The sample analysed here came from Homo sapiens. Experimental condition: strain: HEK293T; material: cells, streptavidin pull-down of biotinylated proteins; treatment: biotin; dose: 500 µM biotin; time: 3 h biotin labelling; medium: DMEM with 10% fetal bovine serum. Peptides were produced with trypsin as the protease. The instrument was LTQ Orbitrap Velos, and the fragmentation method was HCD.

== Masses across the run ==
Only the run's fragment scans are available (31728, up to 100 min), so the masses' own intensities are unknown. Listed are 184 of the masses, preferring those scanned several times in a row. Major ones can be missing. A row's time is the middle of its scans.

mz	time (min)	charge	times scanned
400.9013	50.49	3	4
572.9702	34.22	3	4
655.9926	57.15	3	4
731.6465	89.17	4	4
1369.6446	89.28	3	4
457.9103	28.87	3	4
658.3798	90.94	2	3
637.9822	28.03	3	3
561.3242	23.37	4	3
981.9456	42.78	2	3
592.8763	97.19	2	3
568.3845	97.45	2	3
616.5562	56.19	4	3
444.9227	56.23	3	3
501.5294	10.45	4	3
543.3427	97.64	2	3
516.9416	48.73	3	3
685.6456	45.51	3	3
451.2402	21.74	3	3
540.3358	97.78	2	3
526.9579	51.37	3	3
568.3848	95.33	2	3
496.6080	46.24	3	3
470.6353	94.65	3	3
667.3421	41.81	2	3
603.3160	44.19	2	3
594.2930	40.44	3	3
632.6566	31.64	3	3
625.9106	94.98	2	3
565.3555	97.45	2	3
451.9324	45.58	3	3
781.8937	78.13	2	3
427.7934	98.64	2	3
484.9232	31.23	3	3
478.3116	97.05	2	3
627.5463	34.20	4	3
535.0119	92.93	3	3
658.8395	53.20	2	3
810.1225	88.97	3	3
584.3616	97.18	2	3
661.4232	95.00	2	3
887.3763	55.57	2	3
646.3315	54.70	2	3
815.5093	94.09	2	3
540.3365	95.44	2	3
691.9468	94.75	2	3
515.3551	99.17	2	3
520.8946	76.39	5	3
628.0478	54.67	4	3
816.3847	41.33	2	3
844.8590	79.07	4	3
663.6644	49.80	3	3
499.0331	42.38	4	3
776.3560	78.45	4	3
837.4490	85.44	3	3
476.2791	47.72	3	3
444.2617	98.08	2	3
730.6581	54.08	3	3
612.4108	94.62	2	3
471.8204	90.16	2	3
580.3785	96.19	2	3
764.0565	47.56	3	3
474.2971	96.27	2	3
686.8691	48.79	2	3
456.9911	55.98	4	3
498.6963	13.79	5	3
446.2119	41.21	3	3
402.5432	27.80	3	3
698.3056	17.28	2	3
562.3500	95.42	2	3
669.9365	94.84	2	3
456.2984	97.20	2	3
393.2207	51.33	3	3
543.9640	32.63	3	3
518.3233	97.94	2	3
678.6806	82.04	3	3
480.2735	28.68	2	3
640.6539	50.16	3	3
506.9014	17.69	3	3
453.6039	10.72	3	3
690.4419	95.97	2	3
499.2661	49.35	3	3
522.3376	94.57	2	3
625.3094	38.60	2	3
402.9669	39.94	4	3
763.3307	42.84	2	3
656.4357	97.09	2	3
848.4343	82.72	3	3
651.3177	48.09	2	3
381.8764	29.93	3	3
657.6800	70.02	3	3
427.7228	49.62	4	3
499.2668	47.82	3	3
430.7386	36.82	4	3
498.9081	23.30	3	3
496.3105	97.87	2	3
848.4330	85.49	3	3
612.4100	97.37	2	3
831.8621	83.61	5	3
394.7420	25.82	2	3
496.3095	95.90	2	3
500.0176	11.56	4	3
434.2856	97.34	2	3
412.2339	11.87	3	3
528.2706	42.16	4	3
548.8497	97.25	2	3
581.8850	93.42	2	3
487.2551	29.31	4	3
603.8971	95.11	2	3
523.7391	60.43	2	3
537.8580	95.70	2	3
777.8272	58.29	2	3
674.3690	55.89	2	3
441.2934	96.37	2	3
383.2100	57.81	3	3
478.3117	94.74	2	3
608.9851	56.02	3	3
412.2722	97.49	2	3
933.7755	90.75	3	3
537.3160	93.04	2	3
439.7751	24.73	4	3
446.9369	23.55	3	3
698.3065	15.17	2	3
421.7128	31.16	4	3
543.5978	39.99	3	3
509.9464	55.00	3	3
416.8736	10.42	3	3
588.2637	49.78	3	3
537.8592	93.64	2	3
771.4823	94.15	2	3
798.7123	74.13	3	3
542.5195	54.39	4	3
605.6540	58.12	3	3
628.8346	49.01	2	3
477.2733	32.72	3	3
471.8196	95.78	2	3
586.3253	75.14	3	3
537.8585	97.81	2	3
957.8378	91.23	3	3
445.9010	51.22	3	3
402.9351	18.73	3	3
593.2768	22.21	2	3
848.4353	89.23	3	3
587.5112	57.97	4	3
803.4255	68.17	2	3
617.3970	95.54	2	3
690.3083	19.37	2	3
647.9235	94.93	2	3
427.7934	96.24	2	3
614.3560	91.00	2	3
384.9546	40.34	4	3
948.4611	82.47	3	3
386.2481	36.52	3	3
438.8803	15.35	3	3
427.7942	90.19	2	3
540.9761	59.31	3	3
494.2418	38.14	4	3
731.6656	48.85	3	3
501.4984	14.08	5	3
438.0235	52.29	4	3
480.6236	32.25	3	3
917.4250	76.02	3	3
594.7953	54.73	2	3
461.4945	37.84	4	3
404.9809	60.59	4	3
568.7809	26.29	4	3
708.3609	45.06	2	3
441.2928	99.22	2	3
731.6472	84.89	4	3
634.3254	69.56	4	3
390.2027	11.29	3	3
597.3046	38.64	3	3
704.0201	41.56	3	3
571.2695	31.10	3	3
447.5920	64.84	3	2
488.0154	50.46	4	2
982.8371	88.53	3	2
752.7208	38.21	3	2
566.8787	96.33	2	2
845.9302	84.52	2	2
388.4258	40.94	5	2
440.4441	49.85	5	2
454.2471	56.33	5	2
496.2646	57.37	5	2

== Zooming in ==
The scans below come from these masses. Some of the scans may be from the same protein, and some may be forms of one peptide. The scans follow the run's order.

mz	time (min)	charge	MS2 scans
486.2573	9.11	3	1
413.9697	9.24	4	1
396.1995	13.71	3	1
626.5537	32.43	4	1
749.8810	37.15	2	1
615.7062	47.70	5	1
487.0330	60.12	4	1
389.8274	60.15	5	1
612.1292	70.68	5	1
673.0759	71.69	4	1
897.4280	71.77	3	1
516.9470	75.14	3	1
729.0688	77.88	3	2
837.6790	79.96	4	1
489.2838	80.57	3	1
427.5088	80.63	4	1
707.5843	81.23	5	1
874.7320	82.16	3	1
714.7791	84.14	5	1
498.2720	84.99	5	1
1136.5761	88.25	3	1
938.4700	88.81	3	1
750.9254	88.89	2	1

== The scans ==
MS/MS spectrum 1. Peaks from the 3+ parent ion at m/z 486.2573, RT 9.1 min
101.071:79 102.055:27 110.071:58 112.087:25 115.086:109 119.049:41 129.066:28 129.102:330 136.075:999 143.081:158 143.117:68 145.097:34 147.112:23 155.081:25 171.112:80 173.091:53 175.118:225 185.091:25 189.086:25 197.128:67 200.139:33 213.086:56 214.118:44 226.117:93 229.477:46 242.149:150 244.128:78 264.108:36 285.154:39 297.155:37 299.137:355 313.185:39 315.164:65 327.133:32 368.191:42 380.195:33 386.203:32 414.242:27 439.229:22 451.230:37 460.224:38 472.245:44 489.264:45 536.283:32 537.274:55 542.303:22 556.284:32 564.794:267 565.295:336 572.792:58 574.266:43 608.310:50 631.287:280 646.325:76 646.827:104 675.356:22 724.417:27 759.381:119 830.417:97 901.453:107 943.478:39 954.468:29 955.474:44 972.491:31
Call: AAVAATAAAKGNGGGGGR
Reliability: 99%
Close rivals: n/a
Protein: Very-long-chain (3R)-3-hydroxyacyl-CoA dehydratase 2 (HACD2, Q6Y1H2)
What each peak is: y1 (175.12), y6 (460.22), y7 (574.27), y8 (631.29), y9 (759.38), y9²⁺ (380.20), y10 (830.42), y11 (901.45), y11²⁺ (451.23), y12 (972.49), y13²⁺ (537.27), y14²⁺ (572.79), y15²⁺ (608.31), b2 (143.08), b3 (242.15), b4 (313.19), y12-NH3 (955.47), a2 (115.09), int(AAA) (214.12), int(AAT-H2O) (226.12), int(AAT) (244.13), int(AATA) (315.16), R-NH3 immonium (112.09)

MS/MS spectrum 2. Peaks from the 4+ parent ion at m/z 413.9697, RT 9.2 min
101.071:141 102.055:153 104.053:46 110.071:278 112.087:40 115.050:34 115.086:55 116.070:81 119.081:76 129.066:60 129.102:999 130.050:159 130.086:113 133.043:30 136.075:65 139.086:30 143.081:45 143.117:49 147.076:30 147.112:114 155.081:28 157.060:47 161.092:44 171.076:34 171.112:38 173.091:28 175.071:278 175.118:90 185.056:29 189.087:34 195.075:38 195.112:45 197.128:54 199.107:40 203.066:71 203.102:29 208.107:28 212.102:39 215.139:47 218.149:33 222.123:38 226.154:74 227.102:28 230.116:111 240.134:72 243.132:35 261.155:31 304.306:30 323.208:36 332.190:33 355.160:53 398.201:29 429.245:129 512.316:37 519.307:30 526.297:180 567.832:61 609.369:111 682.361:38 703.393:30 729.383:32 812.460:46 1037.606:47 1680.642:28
Call: DSSTQPPKSAKPPAGGK
Reliability: 99%
Close rivals: n/a
Protein: Zinc finger CCCH domain-containing protein 18 (ZC3H18, Q86VM9)
What each peak is: y1 (147.11), y3 (261.16), y4 (332.19), y5 (429.25), y6 (526.30), y9 (812.46), y11 (1037.61), y11²⁺ (519.31), y12²⁺ (567.83), b2 (203.07), y1-H2O (129.10), y1-NH3 (130.09), b2-H2O (185.06), a2 (175.07), int(PPK) (323.21), int(PKSAK) (512.32), int(PPKSAK) (609.37), Q immonium (101.07)

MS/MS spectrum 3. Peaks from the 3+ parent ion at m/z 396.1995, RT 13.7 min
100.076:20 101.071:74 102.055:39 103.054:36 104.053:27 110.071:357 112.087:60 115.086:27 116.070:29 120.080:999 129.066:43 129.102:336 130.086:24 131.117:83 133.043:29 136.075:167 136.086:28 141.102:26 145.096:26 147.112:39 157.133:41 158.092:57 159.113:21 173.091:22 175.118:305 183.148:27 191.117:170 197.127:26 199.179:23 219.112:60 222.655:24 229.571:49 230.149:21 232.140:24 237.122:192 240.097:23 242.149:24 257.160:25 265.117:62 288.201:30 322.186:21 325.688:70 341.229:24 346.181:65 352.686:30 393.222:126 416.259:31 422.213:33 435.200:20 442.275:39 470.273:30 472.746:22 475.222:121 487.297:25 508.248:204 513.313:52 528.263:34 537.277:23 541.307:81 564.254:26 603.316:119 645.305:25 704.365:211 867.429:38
Call: FATYTKENGR
Reliability: 99%
Close rivals: n/a
Protein: Lysine-specific demethylase 3B (KDM3B, Q7LBC6)
What each peak is: y1 (175.12), y2 (232.14), y3 (346.18), y4 (475.22), y5 (603.32), y6 (704.37), y6²⁺ (352.69), y7 (867.43), b2 (219.11), y1-NH3 (158.09), a2 (191.12), int(AT-CO) (145.10), int(AT) (173.09), int(TK) (230.15), int(TY-CO) (237.12), int(TY) (265.12), E immonium (102.06), R-NH3 immonium (112.09), F immonium (120.08), Y immonium (136.08)

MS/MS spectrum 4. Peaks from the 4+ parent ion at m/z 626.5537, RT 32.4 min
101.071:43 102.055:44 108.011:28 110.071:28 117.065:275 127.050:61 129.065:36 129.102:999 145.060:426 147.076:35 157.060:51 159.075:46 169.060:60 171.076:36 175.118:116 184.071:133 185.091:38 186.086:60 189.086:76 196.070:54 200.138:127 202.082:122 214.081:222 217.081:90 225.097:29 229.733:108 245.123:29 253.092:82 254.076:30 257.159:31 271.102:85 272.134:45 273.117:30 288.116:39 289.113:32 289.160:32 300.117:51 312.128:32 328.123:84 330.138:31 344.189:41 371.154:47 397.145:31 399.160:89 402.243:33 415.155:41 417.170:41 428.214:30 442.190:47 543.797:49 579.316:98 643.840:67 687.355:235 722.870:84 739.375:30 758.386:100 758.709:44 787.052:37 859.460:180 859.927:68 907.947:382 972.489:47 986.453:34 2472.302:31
Call: GSSGGSGAKPSDAASEAARPATSTLNR
Reliability: 98%
Close rivals: n/a
Protein: Eukaryotic translation initiation factor 4 gamma 1 (EIF4G1, Q04637)
What each peak is: y1 (175.12), y2 (289.16), y3 (402.24), y8 (859.46), y10²⁺ (543.80), y11²⁺ (579.32), y12²⁺ (643.84), y13²⁺ (687.36), y14²⁺ (722.87), y15²⁺ (758.39), y18²⁺ (907.95), y25³⁺ (787.05), b2 (145.06), b4 (289.11), y2-NH3 (272.13), b2-H2O (127.05), b3-H2O (214.08), b4-H2O (271.10), b5-H2O (328.12), b6-H2O (415.16), a2 (117.07), int(GA-CO) (101.07), int(GA) (129.07), int(AS) (159.08), int(TS-H2O) (171.08), int(SGG-H2O) (184.07), int(PS) (185.09), int(TS) (189.09), int(AK) (200.14), int(SGG) (202.08), int(SE) (217.08), int(GAK) (257.16), int(GSGA) (273.12), int(ASE) (288.12), int(PSD) (300.12), int(SGAK) (344.19), int(PSDA) (371.15), int(KPSD) (428.21), int(PSDAA) (442.19), E immonium (102.06)

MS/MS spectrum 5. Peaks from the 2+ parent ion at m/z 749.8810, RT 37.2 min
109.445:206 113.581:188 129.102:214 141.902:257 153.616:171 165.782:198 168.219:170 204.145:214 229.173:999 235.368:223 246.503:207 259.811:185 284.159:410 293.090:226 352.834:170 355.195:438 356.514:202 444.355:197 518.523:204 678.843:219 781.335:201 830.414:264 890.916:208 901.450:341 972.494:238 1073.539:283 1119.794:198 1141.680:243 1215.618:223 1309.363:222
Against scan 1, this peptide measures about 42.00 Da heavier. Shared peaks include that scan's y10, y11 and y12.
Call: (+42.01)-AAVAATAAAKGNGGGGGR
Reliability: 90%
Close rivals: n/a
Protein: Very-long-chain (3R)-3-hydroxyacyl-CoA dehydratase 2 (HACD2, Q6Y1H2)
What each peak is: y10 (830.41), y11 (901.45), y12 (972.49), y13 (1073.54), y15 (1215.62), b3 (284.16), b4 (355.20)

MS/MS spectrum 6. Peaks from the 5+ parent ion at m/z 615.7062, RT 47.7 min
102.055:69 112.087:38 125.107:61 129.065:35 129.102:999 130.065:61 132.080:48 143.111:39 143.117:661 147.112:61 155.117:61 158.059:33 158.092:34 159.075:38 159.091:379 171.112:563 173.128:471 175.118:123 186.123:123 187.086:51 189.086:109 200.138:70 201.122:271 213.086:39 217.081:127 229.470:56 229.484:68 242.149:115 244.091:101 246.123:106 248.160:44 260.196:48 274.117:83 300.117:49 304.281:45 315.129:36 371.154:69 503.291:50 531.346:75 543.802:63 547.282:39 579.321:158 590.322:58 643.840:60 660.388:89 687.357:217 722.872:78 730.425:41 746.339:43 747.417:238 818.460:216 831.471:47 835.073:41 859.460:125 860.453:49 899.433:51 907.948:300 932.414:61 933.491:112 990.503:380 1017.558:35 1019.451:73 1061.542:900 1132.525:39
Relative to scan 4, this peptide measures about 571.31 Da heavier. The peaks in common include scan 4's y1, y8, y10²⁺, y11²⁺, y12²⁺, y13²⁺ and y18²⁺.
Call: LSWGKGSSGGSGAKPSDAASEAARPATSTLNR
Reliability: 90%
Close rivals: n/a
Protein: Eukaryotic translation initiation factor 4 gamma 1 (EIF4G1, Q04637)
What each peak is: y1 (175.12), y4 (503.29), y5 (590.32), y8 (859.46), y10²⁺ (543.80), y11²⁺ (579.32), y12²⁺ (643.84), y13²⁺ (687.36), y18²⁺ (907.95), y27³⁺ (835.07), b2 (201.12), b13 (1132.53), y1-NH3 (158.09), b10-H2O (899.43), a2 (173.13), int(PSD) (300.12), int(PSDA) (371.15), E immonium (102.06), R-NH3 immonium (112.09), W immonium (159.09), y8 13C (860.45)

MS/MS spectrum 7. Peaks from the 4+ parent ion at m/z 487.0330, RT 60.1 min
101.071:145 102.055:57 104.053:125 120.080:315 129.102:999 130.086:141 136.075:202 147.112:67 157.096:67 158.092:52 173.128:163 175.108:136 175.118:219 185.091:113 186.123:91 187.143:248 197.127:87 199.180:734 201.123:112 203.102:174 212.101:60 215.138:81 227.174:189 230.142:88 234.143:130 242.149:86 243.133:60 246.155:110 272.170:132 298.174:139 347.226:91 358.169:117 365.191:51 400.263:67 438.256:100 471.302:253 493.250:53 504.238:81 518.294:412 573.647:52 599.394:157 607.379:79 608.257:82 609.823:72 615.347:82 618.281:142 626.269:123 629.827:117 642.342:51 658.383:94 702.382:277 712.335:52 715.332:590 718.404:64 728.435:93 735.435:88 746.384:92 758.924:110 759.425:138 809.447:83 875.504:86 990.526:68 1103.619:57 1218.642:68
Call: LLTTIGKDLDFEKAKPR
Reliability: 99%
Close rivals: n/a
Protein: Eukaryotic translation initiation factor 4 gamma 1 (EIF4G1, Q04637) (or a close relative)
What each peak is: y1 (175.12), y2 (272.17), y3 (400.26), y4 (471.30), y6 (728.44), y7 (875.50), y7²⁺ (438.26), y8 (990.53), y9 (1103.62), y10 (1218.64), y10²⁺ (609.82), y12²⁺ (702.38), y13²⁺ (758.92), y14²⁺ (809.45), y15³⁺ (573.65), b2 (227.17), y1-NH3 (158.09), a2 (199.18), E immonium (102.06), F immonium (120.08), y13²⁺ 13C (759.43)
Likely co-fragmented peptide: KIEFPMPNEEAR (3+, m/z 487.58): y2 (246.16), y4 (504.24), b4 (518.29), b5 (615.35), y5 (618.28), y6 (715.33), b6 (746.38)

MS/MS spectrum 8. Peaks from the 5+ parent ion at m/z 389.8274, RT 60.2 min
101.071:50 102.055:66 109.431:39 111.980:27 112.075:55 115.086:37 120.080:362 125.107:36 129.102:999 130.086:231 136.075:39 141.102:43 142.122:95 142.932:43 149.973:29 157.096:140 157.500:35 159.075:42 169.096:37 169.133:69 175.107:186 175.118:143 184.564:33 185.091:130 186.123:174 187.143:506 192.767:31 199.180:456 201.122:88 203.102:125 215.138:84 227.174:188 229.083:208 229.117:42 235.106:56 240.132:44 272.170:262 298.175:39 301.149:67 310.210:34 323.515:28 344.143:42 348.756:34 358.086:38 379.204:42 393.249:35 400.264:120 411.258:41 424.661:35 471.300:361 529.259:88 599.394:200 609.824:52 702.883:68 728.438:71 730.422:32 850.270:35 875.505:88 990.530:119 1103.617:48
Same neutral mass as scan 7, at another charge and at about the same time. The peaks in common include scan 7's y2, y3, y4, y6, y7, y8, y9 and y10²⁺.
Call: LLTTIGKDLDFEKAKPR
Reliability: 99%
Close rivals: n/a
Protein: Eukaryotic translation initiation factor 4 gamma 1 (EIF4G1, Q04637) (or a close relative)
What each peak is: y1 (175.12), y2 (272.17), y3 (400.26), y4 (471.30), y6 (728.44), y7 (875.51), y8 (990.53), y9 (1103.62), y10²⁺ (609.82), b2 (227.17), b3-H2O (310.21), b4-H2O (411.26), a2 (199.18), int(GKD) (301.15), int(DLD) (344.14), E immonium (102.06), F immonium (120.08)

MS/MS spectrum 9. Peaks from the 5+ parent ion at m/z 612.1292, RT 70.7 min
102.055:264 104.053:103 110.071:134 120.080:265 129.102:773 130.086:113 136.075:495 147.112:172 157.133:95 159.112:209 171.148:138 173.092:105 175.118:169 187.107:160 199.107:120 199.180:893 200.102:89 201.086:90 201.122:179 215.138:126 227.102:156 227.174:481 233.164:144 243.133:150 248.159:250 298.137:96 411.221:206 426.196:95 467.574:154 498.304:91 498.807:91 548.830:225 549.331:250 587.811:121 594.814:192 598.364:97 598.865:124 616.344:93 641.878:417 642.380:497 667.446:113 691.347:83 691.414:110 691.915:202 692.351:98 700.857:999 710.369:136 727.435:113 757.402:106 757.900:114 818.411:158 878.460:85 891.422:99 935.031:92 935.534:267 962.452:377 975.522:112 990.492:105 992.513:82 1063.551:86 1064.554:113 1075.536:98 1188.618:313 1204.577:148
Call: IIAQKIYGADDIELLPEAQHKAEVYTK
Reliability: 99%
Close rivals: n/a
Protein: C-1-tetrahydrofolate synthase, cytoplasmic (MTHFD1, P11586)
What each peak is: y1 (147.11), y2 (248.16), y3 (411.22), y6 (710.37), y8 (975.52), y10²⁺ (587.81), y12²⁺ (700.86), y12³⁺ (467.57), y13²⁺ (757.40), y15²⁺ (878.46), y17²⁺ (992.51), b2 (227.17), b6 (667.45), b11 (1188.62), b11²⁺ (594.81), y1-H2O (129.10), y1-NH3 (130.09), y6-H2O (692.35), a2 (199.18), int(EA-CO) (173.09), int(PE-CO) (199.11), int(AQ) (200.10), int(EA) (201.09), int(IE-CO) (215.14), int(PE) (227.10), int(IE) (243.13), int(PEA) (298.14), int(PEAQ) (426.20), int(PEAQHK) (691.35), E immonium (102.06), H immonium (110.07), Y immonium (136.08), y13²⁺ 13C (757.90)

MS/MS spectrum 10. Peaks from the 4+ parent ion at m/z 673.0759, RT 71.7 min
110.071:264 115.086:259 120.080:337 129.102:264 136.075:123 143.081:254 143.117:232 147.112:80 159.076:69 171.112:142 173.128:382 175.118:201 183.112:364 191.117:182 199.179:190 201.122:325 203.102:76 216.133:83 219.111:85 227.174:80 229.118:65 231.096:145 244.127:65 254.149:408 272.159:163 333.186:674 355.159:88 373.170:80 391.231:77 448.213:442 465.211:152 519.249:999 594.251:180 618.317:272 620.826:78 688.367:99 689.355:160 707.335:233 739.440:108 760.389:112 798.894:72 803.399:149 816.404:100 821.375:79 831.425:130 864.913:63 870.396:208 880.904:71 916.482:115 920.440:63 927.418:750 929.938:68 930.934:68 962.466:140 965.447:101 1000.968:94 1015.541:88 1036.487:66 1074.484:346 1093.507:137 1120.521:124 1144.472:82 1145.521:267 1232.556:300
Call: AATEVSKELSESQVHMMAAAVADGTR
Reliability: 99%
Close rivals: n/a
Protein: A-kinase anchor protein 12 (AKAP12, Q02952)
What each peak is: y1 (175.12), y3 (333.19), y4 (448.21), y5 (519.25), y6 (618.32), y7 (689.36), y8 (760.39), y9 (831.43), y10 (962.47), y11 (1093.51), y17²⁺ (880.90), b2 (143.08), b3 (244.13), b4 (373.17), b8 (816.40), b15²⁺ (798.89), b17²⁺ (929.94), b18²⁺ (965.45), b19²⁺ (1000.97), b20²⁺ (1036.49), b4-H2O (355.16), a2 (115.09), a3 (216.13), int(AV-CO) (143.12), int(GT) (159.08), int(AV) (171.11), int(LS-CO) (173.13), int(LS-H2O) (183.11), int(LS) (201.12), int(TE-CO) (203.10), int(EV) (229.12), int(TE) (231.10), H immonium (110.07)

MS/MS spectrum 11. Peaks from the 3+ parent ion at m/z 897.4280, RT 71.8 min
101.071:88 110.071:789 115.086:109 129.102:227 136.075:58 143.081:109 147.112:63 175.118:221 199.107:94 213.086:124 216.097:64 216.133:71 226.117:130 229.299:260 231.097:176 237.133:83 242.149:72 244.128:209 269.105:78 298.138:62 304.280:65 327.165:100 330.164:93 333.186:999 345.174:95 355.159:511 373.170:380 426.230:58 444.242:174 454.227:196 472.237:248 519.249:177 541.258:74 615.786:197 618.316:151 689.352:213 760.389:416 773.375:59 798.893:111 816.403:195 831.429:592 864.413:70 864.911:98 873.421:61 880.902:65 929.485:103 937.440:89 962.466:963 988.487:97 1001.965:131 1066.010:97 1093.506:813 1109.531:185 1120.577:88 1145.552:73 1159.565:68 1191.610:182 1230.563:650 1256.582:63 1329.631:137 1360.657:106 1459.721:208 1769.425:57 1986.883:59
Call: AATEVSKELSESQVHMMAAAVADGTR picked at isotope +1
Reliability: 90%
Close rivals: n/a
Protein: A-kinase anchor protein 12 (AKAP12, Q02952)
What each peak is: y1 (175.12), y3 (333.19), y5 (519.25), y6 (618.32), y7 (689.35), y8 (760.39), y9 (831.43), y10 (962.47), y11 (1093.51), y12 (1230.56), y12²⁺ (615.79), y13 (1329.63), y17²⁺ (880.90), y18²⁺ (937.44), y19²⁺ (1001.97), y20²⁺ (1066.01), y21²⁺ (1109.53), y25³⁺ (873.42), b2 (143.08), b3 (244.13), b4 (373.17), b5 (472.24), b8 (816.40), b9 (929.49), b11 (1145.55), b13 (1360.66), b14 (1459.72), b15²⁺ (798.89), b16²⁺ (864.41), y4-NH3²⁺ (216.10), b3-H2O (226.12), b4-H2O (355.16), b5-H2O (454.23), b6-H2O (541.26), a2 (115.09), a3 (216.13), a4 (345.17), a5 (444.24), int(TE-H2O) (213.09), int(TE) (231.10), int(VH) (237.13), int(AAV) (242.15), int(HM) (269.11), int(TEV) (330.16), Q immonium (101.07), H immonium (110.07), b16²⁺ 13C (864.91)

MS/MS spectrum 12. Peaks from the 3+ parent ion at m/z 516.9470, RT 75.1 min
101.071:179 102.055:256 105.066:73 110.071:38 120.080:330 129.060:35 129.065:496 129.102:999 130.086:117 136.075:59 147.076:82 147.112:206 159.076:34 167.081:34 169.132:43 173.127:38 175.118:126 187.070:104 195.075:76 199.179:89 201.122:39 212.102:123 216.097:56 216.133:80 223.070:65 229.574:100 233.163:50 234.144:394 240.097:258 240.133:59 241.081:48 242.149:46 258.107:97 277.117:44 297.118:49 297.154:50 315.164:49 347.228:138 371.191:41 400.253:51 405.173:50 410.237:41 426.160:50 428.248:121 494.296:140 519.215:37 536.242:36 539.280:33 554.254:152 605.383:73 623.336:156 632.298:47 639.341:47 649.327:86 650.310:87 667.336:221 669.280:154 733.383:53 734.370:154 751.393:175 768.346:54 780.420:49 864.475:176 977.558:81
Call: EQGEKIIQEFLSK
Reliability: 99%
Close rivals: n/a
Protein: DNA mismatch repair protein Msh2 (MSH2, P43246)
What each peak is: y1 (147.11), y2 (234.14), y3 (347.23), y4 (494.30), y5 (623.34), y6 (751.39), y7 (864.48), y8 (977.56), b2 (258.11), y1-H2O (129.10), y1-NH3 (130.09), y2-H2O (216.13), y6-H2O (733.38), y6-NH3 (734.37), b2-H2O (240.10), b2-NH3 (241.08), b3-H2O (297.12), b4-H2O (426.16), b5-H2O (554.25), b6-H2O (667.34), b7-H2O (780.42), a1 (102.06), int(GE-CO) (159.08), int(LS-CO) (173.13), int(GE) (187.07), int(LS) (201.12), int(IQ) (242.15), int(EF) (277.12), int(GEK-H2O) (297.15), int(GEK) (315.16), int(IQE) (371.19), int(QEF) (405.17), int(GEKI) (428.25), Q immonium (101.07), F immonium (120.08)

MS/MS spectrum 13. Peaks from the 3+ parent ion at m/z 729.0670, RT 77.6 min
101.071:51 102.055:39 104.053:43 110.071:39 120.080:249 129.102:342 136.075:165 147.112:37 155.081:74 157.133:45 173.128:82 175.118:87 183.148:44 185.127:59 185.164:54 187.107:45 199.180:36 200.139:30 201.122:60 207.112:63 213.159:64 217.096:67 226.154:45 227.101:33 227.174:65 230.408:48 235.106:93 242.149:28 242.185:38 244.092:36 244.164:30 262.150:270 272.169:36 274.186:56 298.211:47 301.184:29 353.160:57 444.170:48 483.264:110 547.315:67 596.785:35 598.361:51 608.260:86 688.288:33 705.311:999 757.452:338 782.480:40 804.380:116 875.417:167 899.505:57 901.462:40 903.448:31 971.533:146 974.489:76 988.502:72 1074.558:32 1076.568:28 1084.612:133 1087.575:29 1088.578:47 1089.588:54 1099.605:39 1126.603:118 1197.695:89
Call: IKVAGPNGYAILLAVPGSSDSR
Reliability: 90%
Close rivals: n/a
Protein: RNA-binding protein 15 (RBM15, Q96T37)
What each peak is: y1 (175.12), y2 (262.15), y6 (608.26), y7 (705.31), y7²⁺ (353.16), y8 (804.38), y9 (875.42), y10 (988.50), b2 (242.19), b10 (971.53), b11 (1084.61), b12 (1197.70), y7-NH3 (688.29), b5-H2O²⁺ (226.15), int(GP) (155.08), int(AI-CO) (157.13), int(AI) (185.13), int(IL-CO) (199.18), int(YA-CO) (207.11), int(IL) (227.17), int(YA) (235.11), int(AIL) (298.21), int(PGSSD) (444.17), Y immonium (136.08)

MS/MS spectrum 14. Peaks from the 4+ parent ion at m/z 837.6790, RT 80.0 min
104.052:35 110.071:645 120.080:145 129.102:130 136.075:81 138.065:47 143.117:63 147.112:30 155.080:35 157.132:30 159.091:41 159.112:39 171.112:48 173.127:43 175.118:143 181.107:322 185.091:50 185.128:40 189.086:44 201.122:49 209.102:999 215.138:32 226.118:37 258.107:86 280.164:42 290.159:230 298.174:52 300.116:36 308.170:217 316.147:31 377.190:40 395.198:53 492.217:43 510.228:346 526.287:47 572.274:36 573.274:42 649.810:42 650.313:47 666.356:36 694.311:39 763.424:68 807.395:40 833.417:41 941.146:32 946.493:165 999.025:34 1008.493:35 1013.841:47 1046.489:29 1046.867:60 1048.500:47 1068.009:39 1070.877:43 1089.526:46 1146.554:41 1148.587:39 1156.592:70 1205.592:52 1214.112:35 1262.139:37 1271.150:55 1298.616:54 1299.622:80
Call: HAVSDPSILDSLDLNEDEREVLINNINRR picked at isotope +1
Reliability: 90%
Close rivals: n/a
Protein: Eukaryotic translation initiation factor 2 subunit 1 (EIF2S1, P05198)
What each peak is: y1 (175.12), y12²⁺ (763.42), y16²⁺ (999.03), y16³⁺ (666.36), y19²⁺ (1156.59), y20²⁺ (1214.11), y24³⁺ (946.49), y26³⁺ (1013.84), y27³⁺ (1046.87), b2 (209.10), b3 (308.17), b4 (395.20), b5 (510.23), b7 (694.31), b8 (807.40), y20-NH3²⁺ (1205.59), y21-NH3²⁺ (1262.14), b3-H2O (290.16), b4-H2O (377.19), b5-H2O (492.22), a2 (181.11), int(AV-CO) (143.12), int(AV) (171.11), int(SI-CO) (173.13), int(PS) (185.09), int(SI) (201.12), int(PSI-H2O) (280.16), int(PSI) (298.17), int(SDP) (300.12), int(LDS) (316.15), int(PSILD) (526.29), H immonium (110.07)

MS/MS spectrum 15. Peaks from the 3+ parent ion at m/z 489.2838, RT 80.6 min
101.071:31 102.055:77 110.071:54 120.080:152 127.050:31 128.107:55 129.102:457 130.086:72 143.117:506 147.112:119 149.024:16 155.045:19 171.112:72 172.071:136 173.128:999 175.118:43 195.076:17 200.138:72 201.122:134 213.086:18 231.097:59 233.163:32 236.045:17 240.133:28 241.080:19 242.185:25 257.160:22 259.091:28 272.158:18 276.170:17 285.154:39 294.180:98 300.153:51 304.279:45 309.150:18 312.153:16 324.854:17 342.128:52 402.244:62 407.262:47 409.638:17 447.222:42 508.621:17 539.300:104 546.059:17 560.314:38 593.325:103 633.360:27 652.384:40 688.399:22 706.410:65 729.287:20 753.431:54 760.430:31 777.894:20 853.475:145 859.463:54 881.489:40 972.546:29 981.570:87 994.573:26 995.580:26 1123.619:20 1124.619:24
Call: SLGNIKFIGELFK
Reliability: 70%
Close rivals: SIGNIKFIGELFK - 30%
I/L variants: identical fragment masses.
Protein: Eukaryotic translation initiation factor 4 gamma 1 (EIF4G1, Q04637) (or a close relative)
What each peak is (first sequence): y1 (147.11), y2 (294.18), y3 (407.26), y5 (593.33), y6 (706.41), y7 (853.48), y8 (981.57), y11²⁺ (633.36), b2 (201.12), b7 (760.43), y1-H2O (129.10), y1-NH3 (130.09), y2-H2O (276.17), y6-H2O (688.40), b3-H2O (240.13), a2 (173.13), int(GN) (172.07), int(IK) (242.19), int(LGN) (285.15), int(FIGE) (447.22), E immonium (102.06), F immonium (120.08)
Likely co-fragmented peptide: GLEETVAKELQTLHNLR (4+, m/z 488.52): b2 (171.11), y1 (175.12), b3 (300.15), y3 (402.24), y4 (539.30), y5 (652.38), y6 (753.43), y7 (881.49), y8 (994.57), y9 (1123.62)

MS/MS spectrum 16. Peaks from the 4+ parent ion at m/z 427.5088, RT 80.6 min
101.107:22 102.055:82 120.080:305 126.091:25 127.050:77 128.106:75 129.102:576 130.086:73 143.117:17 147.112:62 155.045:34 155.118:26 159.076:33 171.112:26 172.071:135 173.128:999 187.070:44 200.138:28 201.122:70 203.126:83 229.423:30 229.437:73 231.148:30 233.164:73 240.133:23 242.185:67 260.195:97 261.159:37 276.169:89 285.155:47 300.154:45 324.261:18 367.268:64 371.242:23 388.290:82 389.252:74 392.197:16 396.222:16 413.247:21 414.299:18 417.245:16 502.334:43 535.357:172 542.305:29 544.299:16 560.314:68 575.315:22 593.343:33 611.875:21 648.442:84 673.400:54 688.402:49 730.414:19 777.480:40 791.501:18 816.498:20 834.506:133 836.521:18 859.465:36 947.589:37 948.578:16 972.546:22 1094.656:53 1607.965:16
Call: SLGNIKFIGELFKLK
Reliability: 70%
Close rivals: SIGNIKFIGELFKLK - 30%
I/L variants: identical fragment masses.
Protein: Eukaryotic translation initiation factor 4 gamma 1 (EIF4G1, Q04637) (or a close relative)
What each peak is (first sequence): y1 (147.11), y2 (260.20), y3 (388.29), y4 (535.36), y5 (648.44), y6 (777.48), y7 (834.51), y8 (947.59), y9 (1094.66), y10²⁺ (611.88), b2 (201.12), y1-H2O (129.10), y1-NH3 (130.09), y2-H2O (242.19), y7-H2O (816.50), b3-H2O (240.13), a2 (173.13), int(LG-CO) (143.12), int(GE-CO) (159.08), int(LG) (171.11), int(GN) (172.07), int(GE) (187.07), int(FI-CO) (233.16), int(FI) (261.16), int(KF) (276.17), int(LGN) (285.16), int(IGE) (300.15), int(IKF) (389.25), int(GNIK) (413.25), int(IKFI) (502.33), K immonium (101.11), E immonium (102.06), F immonium (120.08), y8 13C (948.58)

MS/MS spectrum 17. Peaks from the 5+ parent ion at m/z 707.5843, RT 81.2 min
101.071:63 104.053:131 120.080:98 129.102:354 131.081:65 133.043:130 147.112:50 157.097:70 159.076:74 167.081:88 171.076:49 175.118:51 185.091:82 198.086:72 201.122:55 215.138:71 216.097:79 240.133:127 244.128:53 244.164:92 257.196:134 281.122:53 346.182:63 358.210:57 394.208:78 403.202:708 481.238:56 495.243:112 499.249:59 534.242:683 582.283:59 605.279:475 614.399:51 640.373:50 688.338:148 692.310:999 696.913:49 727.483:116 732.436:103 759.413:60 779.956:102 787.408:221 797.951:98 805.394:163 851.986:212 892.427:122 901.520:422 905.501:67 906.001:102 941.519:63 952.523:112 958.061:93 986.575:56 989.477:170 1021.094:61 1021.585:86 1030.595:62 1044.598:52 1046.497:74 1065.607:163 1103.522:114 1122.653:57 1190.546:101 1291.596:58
Call: KKPLFITTDSSKLVSGVLGSALTSGGPSLSAMGNGR
Reliability: 99%
Close rivals: n/a
Protein: Lysine-specific demethylase 3B (KDM3B, Q7LBC6)
What each peak is: y1 (175.12), y3 (346.18), y4 (403.20), y5 (534.24), y6 (605.28), y7 (692.31), y8 (805.39), y9 (892.43), y10 (989.48), y10²⁺ (495.24), y11 (1046.50), y12 (1103.52), y13 (1190.55), y14 (1291.60), b2 (257.20), b2²⁺ (129.10), b5 (614.40), b6 (727.48), b9 (1044.60), b14²⁺ (779.96), b16²⁺ (851.99), b17²⁺ (901.52), b18²⁺ (958.06), b19²⁺ (986.58), b21²⁺ (1065.61), int(SA-CO) (131.08), int(GV) (157.10), int(SA) (159.08), int(PS-H2O) (167.08), int(PS) (185.09), int(GSA-H2O) (198.09), int(SL) (201.12), int(IT) (215.14), int(GSA) (216.10), int(VSG) (244.13), int(PLF) (358.21), M immonium (104.05), F immonium (120.08)

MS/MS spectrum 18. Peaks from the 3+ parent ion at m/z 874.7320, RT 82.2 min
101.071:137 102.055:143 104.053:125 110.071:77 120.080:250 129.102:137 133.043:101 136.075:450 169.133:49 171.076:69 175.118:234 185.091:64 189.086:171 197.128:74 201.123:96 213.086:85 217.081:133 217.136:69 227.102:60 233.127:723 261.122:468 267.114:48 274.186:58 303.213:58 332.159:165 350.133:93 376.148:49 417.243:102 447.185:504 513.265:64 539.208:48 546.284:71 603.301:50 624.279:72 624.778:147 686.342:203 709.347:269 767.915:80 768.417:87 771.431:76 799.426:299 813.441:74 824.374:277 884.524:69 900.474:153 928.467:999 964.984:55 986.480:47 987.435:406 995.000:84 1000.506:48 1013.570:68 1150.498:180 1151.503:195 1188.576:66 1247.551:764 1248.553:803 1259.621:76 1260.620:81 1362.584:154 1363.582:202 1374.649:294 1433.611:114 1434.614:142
Call: DVRDTVLEPYADPYYDYEIER picked at isotope +1
Reliability: 40%
Close rivals: n/a
Protein: Zinc finger CCCH domain-containing protein 18 (ZC3H18, Q86VM9), if the peptide is right
What each peak is: y1 (175.12), y3 (417.24), y4 (546.28), y5 (709.35), y6 (824.37), y7 (987.44), y8 (1150.50), y9 (1247.55), y9²⁺ (624.28), y10 (1362.58), y11 (1433.61), b6 (686.34), b7 (799.43), b8 (928.47), b9²⁺ (513.27), b10 (1188.58), b11 (1259.62), b12 (1374.65), a7 (771.43), a8 (900.47), int(DP-CO) (185.09), int(DT-CO) (189.09), int(TV) (201.12), int(DP) (213.09), int(DT) (217.08), int(EP) (227.10), int(PY-CO) (233.13), int(PY) (261.12), int(PYA) (332.16), int(YAD) (350.13), int(DPY) (376.15), int(PYAD) (447.19), int(DPYY) (539.21), E immonium (102.06), Y immonium (136.08), y9²⁺ 13C (624.78), y8 13C (1151.50), y9 13C (1248.55), b11 13C (1260.62), y10 13C (1363.58), y11 13C (1434.61)

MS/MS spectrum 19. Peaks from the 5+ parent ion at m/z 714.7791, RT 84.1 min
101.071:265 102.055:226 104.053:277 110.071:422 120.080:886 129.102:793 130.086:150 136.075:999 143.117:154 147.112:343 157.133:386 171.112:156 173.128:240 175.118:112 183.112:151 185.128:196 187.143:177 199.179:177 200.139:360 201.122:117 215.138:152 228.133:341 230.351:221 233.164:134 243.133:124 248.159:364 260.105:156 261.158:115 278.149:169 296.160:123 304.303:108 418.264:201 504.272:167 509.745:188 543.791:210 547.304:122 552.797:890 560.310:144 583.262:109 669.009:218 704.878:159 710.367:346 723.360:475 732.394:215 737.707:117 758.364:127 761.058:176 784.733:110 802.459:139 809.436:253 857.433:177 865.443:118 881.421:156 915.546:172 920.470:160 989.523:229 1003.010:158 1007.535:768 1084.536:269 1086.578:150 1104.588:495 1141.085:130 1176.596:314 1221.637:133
Call: LNSHMNALHLGSQANRLFYLALPPTVYEAVTK picked at isotope +1
Reliability: 99%
Close rivals: n/a
Protein: Glucose-6-phosphate 1-dehydrogenase (G6PD, P11413)
What each peak is: y1 (147.11), y2 (248.16), y4 (418.26), y5 (547.30), y6 (710.37), y7 (809.44), y9 (1007.54), y9²⁺ (504.27), y10 (1104.59), y10²⁺ (552.80), b2 (228.13), b5 (583.26), b8 (881.42), b9²⁺ (509.75), b18²⁺ (1003.01), b18³⁺ (669.01), b19²⁺ (1084.54), b19³⁺ (723.36), b20²⁺ (1141.09), b20³⁺ (761.06), b21²⁺ (1176.60), b21³⁺ (784.73), y1-H2O (129.10), y1-NH3 (130.09), y4-NH3²⁺ (201.12), y9-H2O (989.52), y10-H2O (1086.58), y10-H2O²⁺ (543.79), b17-H2O²⁺ (920.47), a2 (200.14), int(LG-CO) (143.12), int(AL-CO) (157.13), int(LG) (171.11), int(AL) (185.13), int(LF-CO) (233.16), int(LF) (261.16), int(PPT-H2O) (278.15), int(PPT) (296.16), Q immonium (101.07), E immonium (102.06), M immonium (104.05), H immonium (110.07), F immonium (120.08), Y immonium (136.08)

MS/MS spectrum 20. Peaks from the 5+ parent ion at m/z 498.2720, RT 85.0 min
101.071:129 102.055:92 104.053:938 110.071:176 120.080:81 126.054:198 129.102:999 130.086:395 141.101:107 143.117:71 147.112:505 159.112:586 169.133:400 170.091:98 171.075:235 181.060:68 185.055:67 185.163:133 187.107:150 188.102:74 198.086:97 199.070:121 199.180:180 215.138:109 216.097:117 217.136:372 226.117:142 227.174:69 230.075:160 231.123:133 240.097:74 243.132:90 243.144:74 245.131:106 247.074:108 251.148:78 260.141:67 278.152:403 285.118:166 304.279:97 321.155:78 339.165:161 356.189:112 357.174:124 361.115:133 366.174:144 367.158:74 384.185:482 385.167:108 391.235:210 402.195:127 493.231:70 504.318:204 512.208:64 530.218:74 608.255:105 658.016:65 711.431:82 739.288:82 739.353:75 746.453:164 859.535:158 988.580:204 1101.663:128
Call: QSSVLMDNMKHLLELNKLIMK picked at isotope +2
Reliability: 90%
Close rivals: QSSVLMDN(+0.98)MKHLLELNKLIMK picked at isotope +1 - 10%
Either deamidation, or the instrument picked a heavier isotope.
Protein: Centromere protein H (CENPH, Q9H3R5)
What each peak is (first sequence): y1 (147.11), y2 (278.15), y3 (391.24), y4 (504.32), y6 (746.45), y7 (859.54), y8 (988.58), y9 (1101.66), b2 (216.10), b4 (402.20), y1-H2O (129.10), y1-NH3 (130.09), y2-H2O (260.14), b2-H2O (198.09), b2-NH3 (199.07), b3-H2O (285.12), b4-H2O (384.19), b4-NH3 (385.17), a1 (101.07), a2 (188.10), int(SV-CO) (159.11), int(SV) (187.11), int(LL-CO) (199.18), int(LE-CO) (215.14), int(LM-CO) (217.14), int(LL) (227.17), int(DN) (230.08), int(LE) (243.13), int(NK) (243.14), int(LM) (245.13), int(MD) (247.07), int(HL) (251.15), int(ELN-H2O) (339.17), int(ELN) (357.17), int(MDN) (361.12), E immonium (102.06), M immonium (104.05), H immonium (110.07)

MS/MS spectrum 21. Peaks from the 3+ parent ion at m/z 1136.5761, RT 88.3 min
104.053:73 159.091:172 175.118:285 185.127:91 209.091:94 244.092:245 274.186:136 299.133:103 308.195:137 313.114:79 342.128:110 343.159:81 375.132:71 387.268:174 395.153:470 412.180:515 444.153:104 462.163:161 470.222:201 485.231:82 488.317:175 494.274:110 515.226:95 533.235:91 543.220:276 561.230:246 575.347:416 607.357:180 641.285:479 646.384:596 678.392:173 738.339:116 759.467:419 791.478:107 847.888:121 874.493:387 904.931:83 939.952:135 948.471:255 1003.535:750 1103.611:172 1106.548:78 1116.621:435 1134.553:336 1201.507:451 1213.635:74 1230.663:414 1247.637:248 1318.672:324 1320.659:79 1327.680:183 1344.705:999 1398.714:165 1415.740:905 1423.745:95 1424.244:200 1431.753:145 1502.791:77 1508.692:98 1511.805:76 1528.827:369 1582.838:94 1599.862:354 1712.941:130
Call: GADMSVPDEKGNPPLWLALANNLEDIASTLVR picked at isotope +1
Reliability: 90%
Close rivals: n/a
Protein: Rabankyrin-5 (ANKFY1, Q9P2R3)
What each peak is: y1 (175.12), y2 (274.19), y3 (387.27), y4 (488.32), y5 (575.35), y6 (646.38), y7 (759.47), y8 (874.49), y9 (1003.54), y10 (1116.62), y11 (1230.66), y12 (1344.71), y13 (1415.74), y14 (1528.83), y15 (1599.86), y16 (1712.94), y20²⁺ (1103.61), y26²⁺ (1423.75), b3 (244.09), b4 (375.13), b5 (462.16), b6 (561.23), b12 (1201.51), b15 (1508.69), b16²⁺ (847.89), b18²⁺ (939.95), y11-NH3 (1213.64), y12-NH3 (1327.68), y13-NH3 (1398.71), y14-NH3 (1511.81), y15-NH3 (1582.84), b5-H2O (444.15), b6-H2O (543.22), a6 (533.24), int(LA) (185.13), int(PPL) (308.20), int(PDE) (342.13), int(PDEK) (470.22), int(PPLW) (494.27), int(PPLWL) (607.36), int(PDEKGN) (641.29), int(PPLWLA) (678.39), M immonium (104.05), W immonium (159.09), y26²⁺ 13C (1424.24)

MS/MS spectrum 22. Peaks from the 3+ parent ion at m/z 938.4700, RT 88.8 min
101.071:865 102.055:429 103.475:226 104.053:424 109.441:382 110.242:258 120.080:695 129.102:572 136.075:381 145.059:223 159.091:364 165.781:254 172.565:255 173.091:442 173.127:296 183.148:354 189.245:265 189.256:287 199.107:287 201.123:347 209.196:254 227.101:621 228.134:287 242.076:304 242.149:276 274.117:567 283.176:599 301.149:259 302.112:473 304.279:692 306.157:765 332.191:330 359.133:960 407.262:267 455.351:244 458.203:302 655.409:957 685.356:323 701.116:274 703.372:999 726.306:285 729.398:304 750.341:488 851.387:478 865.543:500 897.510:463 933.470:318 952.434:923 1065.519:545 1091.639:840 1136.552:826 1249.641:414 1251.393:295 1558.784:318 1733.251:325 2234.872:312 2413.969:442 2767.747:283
Call: TAQFDISVASEIMAVLALTTSLEDMR picked at isotope +1
Reliability: 90%
Close rivals: n/a
Protein: C-1-tetrahydrofolate synthase, cytoplasmic (MTHFD1, P11586)
What each peak is: y2 (306.16), y6 (750.34), y7 (851.39), y8 (952.43), y9 (1065.52), y10 (1136.55), y11 (1249.64), b2 (173.09), b3 (301.15), b9 (933.47), Q immonium (101.07), E immonium (102.06), M immonium (104.05), F immonium (120.08)

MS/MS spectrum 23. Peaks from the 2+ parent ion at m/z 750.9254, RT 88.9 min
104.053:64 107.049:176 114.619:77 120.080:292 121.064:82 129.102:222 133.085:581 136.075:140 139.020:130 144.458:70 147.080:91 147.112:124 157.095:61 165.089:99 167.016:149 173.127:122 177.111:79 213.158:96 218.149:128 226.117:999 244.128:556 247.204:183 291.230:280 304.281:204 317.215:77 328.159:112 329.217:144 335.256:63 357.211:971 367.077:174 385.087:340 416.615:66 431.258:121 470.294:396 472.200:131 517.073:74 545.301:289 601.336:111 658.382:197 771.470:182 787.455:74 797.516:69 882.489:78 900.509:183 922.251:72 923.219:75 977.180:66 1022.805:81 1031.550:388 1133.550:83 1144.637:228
Call: ATIASAVSKAMIPLQ
Reliability: 55%
Close rivals: ATAISAVSKAMIPLQ - 20%
These differ by one swap of neighbours.
Protein: Isoform 6 of Dynein axonemal heavy chain 1 (DNAH1, Q9P2D7-6) (or a close relative), if the peptide is right
What each peak is (first sequence): y4 (470.29), y5 (601.34), b4 (357.21), b10 (900.51), b11 (1031.55), b12 (1144.64), a4 (329.22), M immonium (104.05)

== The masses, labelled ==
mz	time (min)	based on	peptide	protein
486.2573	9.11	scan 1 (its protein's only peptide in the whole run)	AAVAATAAAKGNGGGGGR	HACD2 (rests on one peptide)
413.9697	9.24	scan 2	DSSTQPPKSAKPPAGGK	ZC3H18
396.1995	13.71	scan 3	FATYTKENGR	KDM3B
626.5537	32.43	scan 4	GSSGGSGAKPSDAASEAARPATSTLNR	EIF4G1
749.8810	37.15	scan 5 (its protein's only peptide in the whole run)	(+42.01)-AAVAATAAAKGNGGGGGR	HACD2 (rests on one peptide)
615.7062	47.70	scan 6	LSWGKGSSGGSGAKPSDAASEAARPATSTLNR	EIF4G1
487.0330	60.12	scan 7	LLTTIGKDLDFEKAKPR	EIF4G1 (or a close relative)
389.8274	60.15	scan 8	LLTTIGKDLDFEKAKPR	EIF4G1 (or a close relative)
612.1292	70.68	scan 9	IIAQKIYGADDIELLPEAQHKAEVYTK	MTHFD1
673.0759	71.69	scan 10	AATEVSKELSESQVHMMAAAVADGTR	AKAP12
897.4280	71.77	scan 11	AATEVSKELSESQVHMMAAAVADGTR picked at isotope +1	AKAP12
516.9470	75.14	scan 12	EQGEKIIQEFLSK	MSH2
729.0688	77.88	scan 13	IKVAGPNGYAILLAVPGSSDSR	RBM15
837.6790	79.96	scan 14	HAVSDPSILDSLDLNEDEREVLINNINRR picked at isotope +1	EIF2S1
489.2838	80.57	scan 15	SLGNIKFIGELFK (I or L uncertain)	EIF4G1 (or a close relative)
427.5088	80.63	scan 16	SLGNIKFIGELFKLK (I or L uncertain)	EIF4G1 (or a close relative)
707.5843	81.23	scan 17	KKPLFITTDSSKLVSGVLGSALTSGGPSLSAMGNGR	KDM3B
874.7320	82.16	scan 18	DVRDTVLEPYADPYYDYEIER picked at isotope +1 (only a guess)	ZC3H18, if the peptide is right
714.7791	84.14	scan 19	LNSHMNALHLGSQANRLFYLALPPTVYEAVTK picked at isotope +1	G6PD
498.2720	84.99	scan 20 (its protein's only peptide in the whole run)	QSSVLMDNMKHLLELNKLIMK picked at isotope +2	CENPH (rests on one peptide)
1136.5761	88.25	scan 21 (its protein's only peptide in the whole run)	GADMSVPDEKGNPPLWLALANNLEDIASTLVR picked at isotope +1	ANKFY1 (rests on one peptide)
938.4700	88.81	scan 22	TAQFDISVASEIMAVLALTTSLEDMR picked at isotope +1	MTHFD1
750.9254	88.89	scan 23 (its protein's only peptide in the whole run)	ATIASAVSKAMIPLQ (uncertain)	DNAH1 (or a close relative), if the peptide is right (rests on one peptide)

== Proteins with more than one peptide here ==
- Scans 3 and 17: 2 peptides of Lysine-specific demethylase 3B (KDM3B, Q7LBC6). These scans cover residues 356-365 and 689-724 of its 1761 residues.
- Scans 4, 6, 7, 8, 15 and 16: 5 peptides of Eukaryotic translation initiation factor 4 gamma 1 (EIF4G1, Q04637). These scans cover residues 895-909, 938-954 and 1091-1122 of its 1599 residues. 3 of the peptides could also come from a close relative.
- Scans 9 and 22: 2 peptides of C-1-tetrahydrofolate synthase, cytoplasmic (MTHFD1, P11586). These scans cover residues 558-583 and 828-854 of its 935 residues.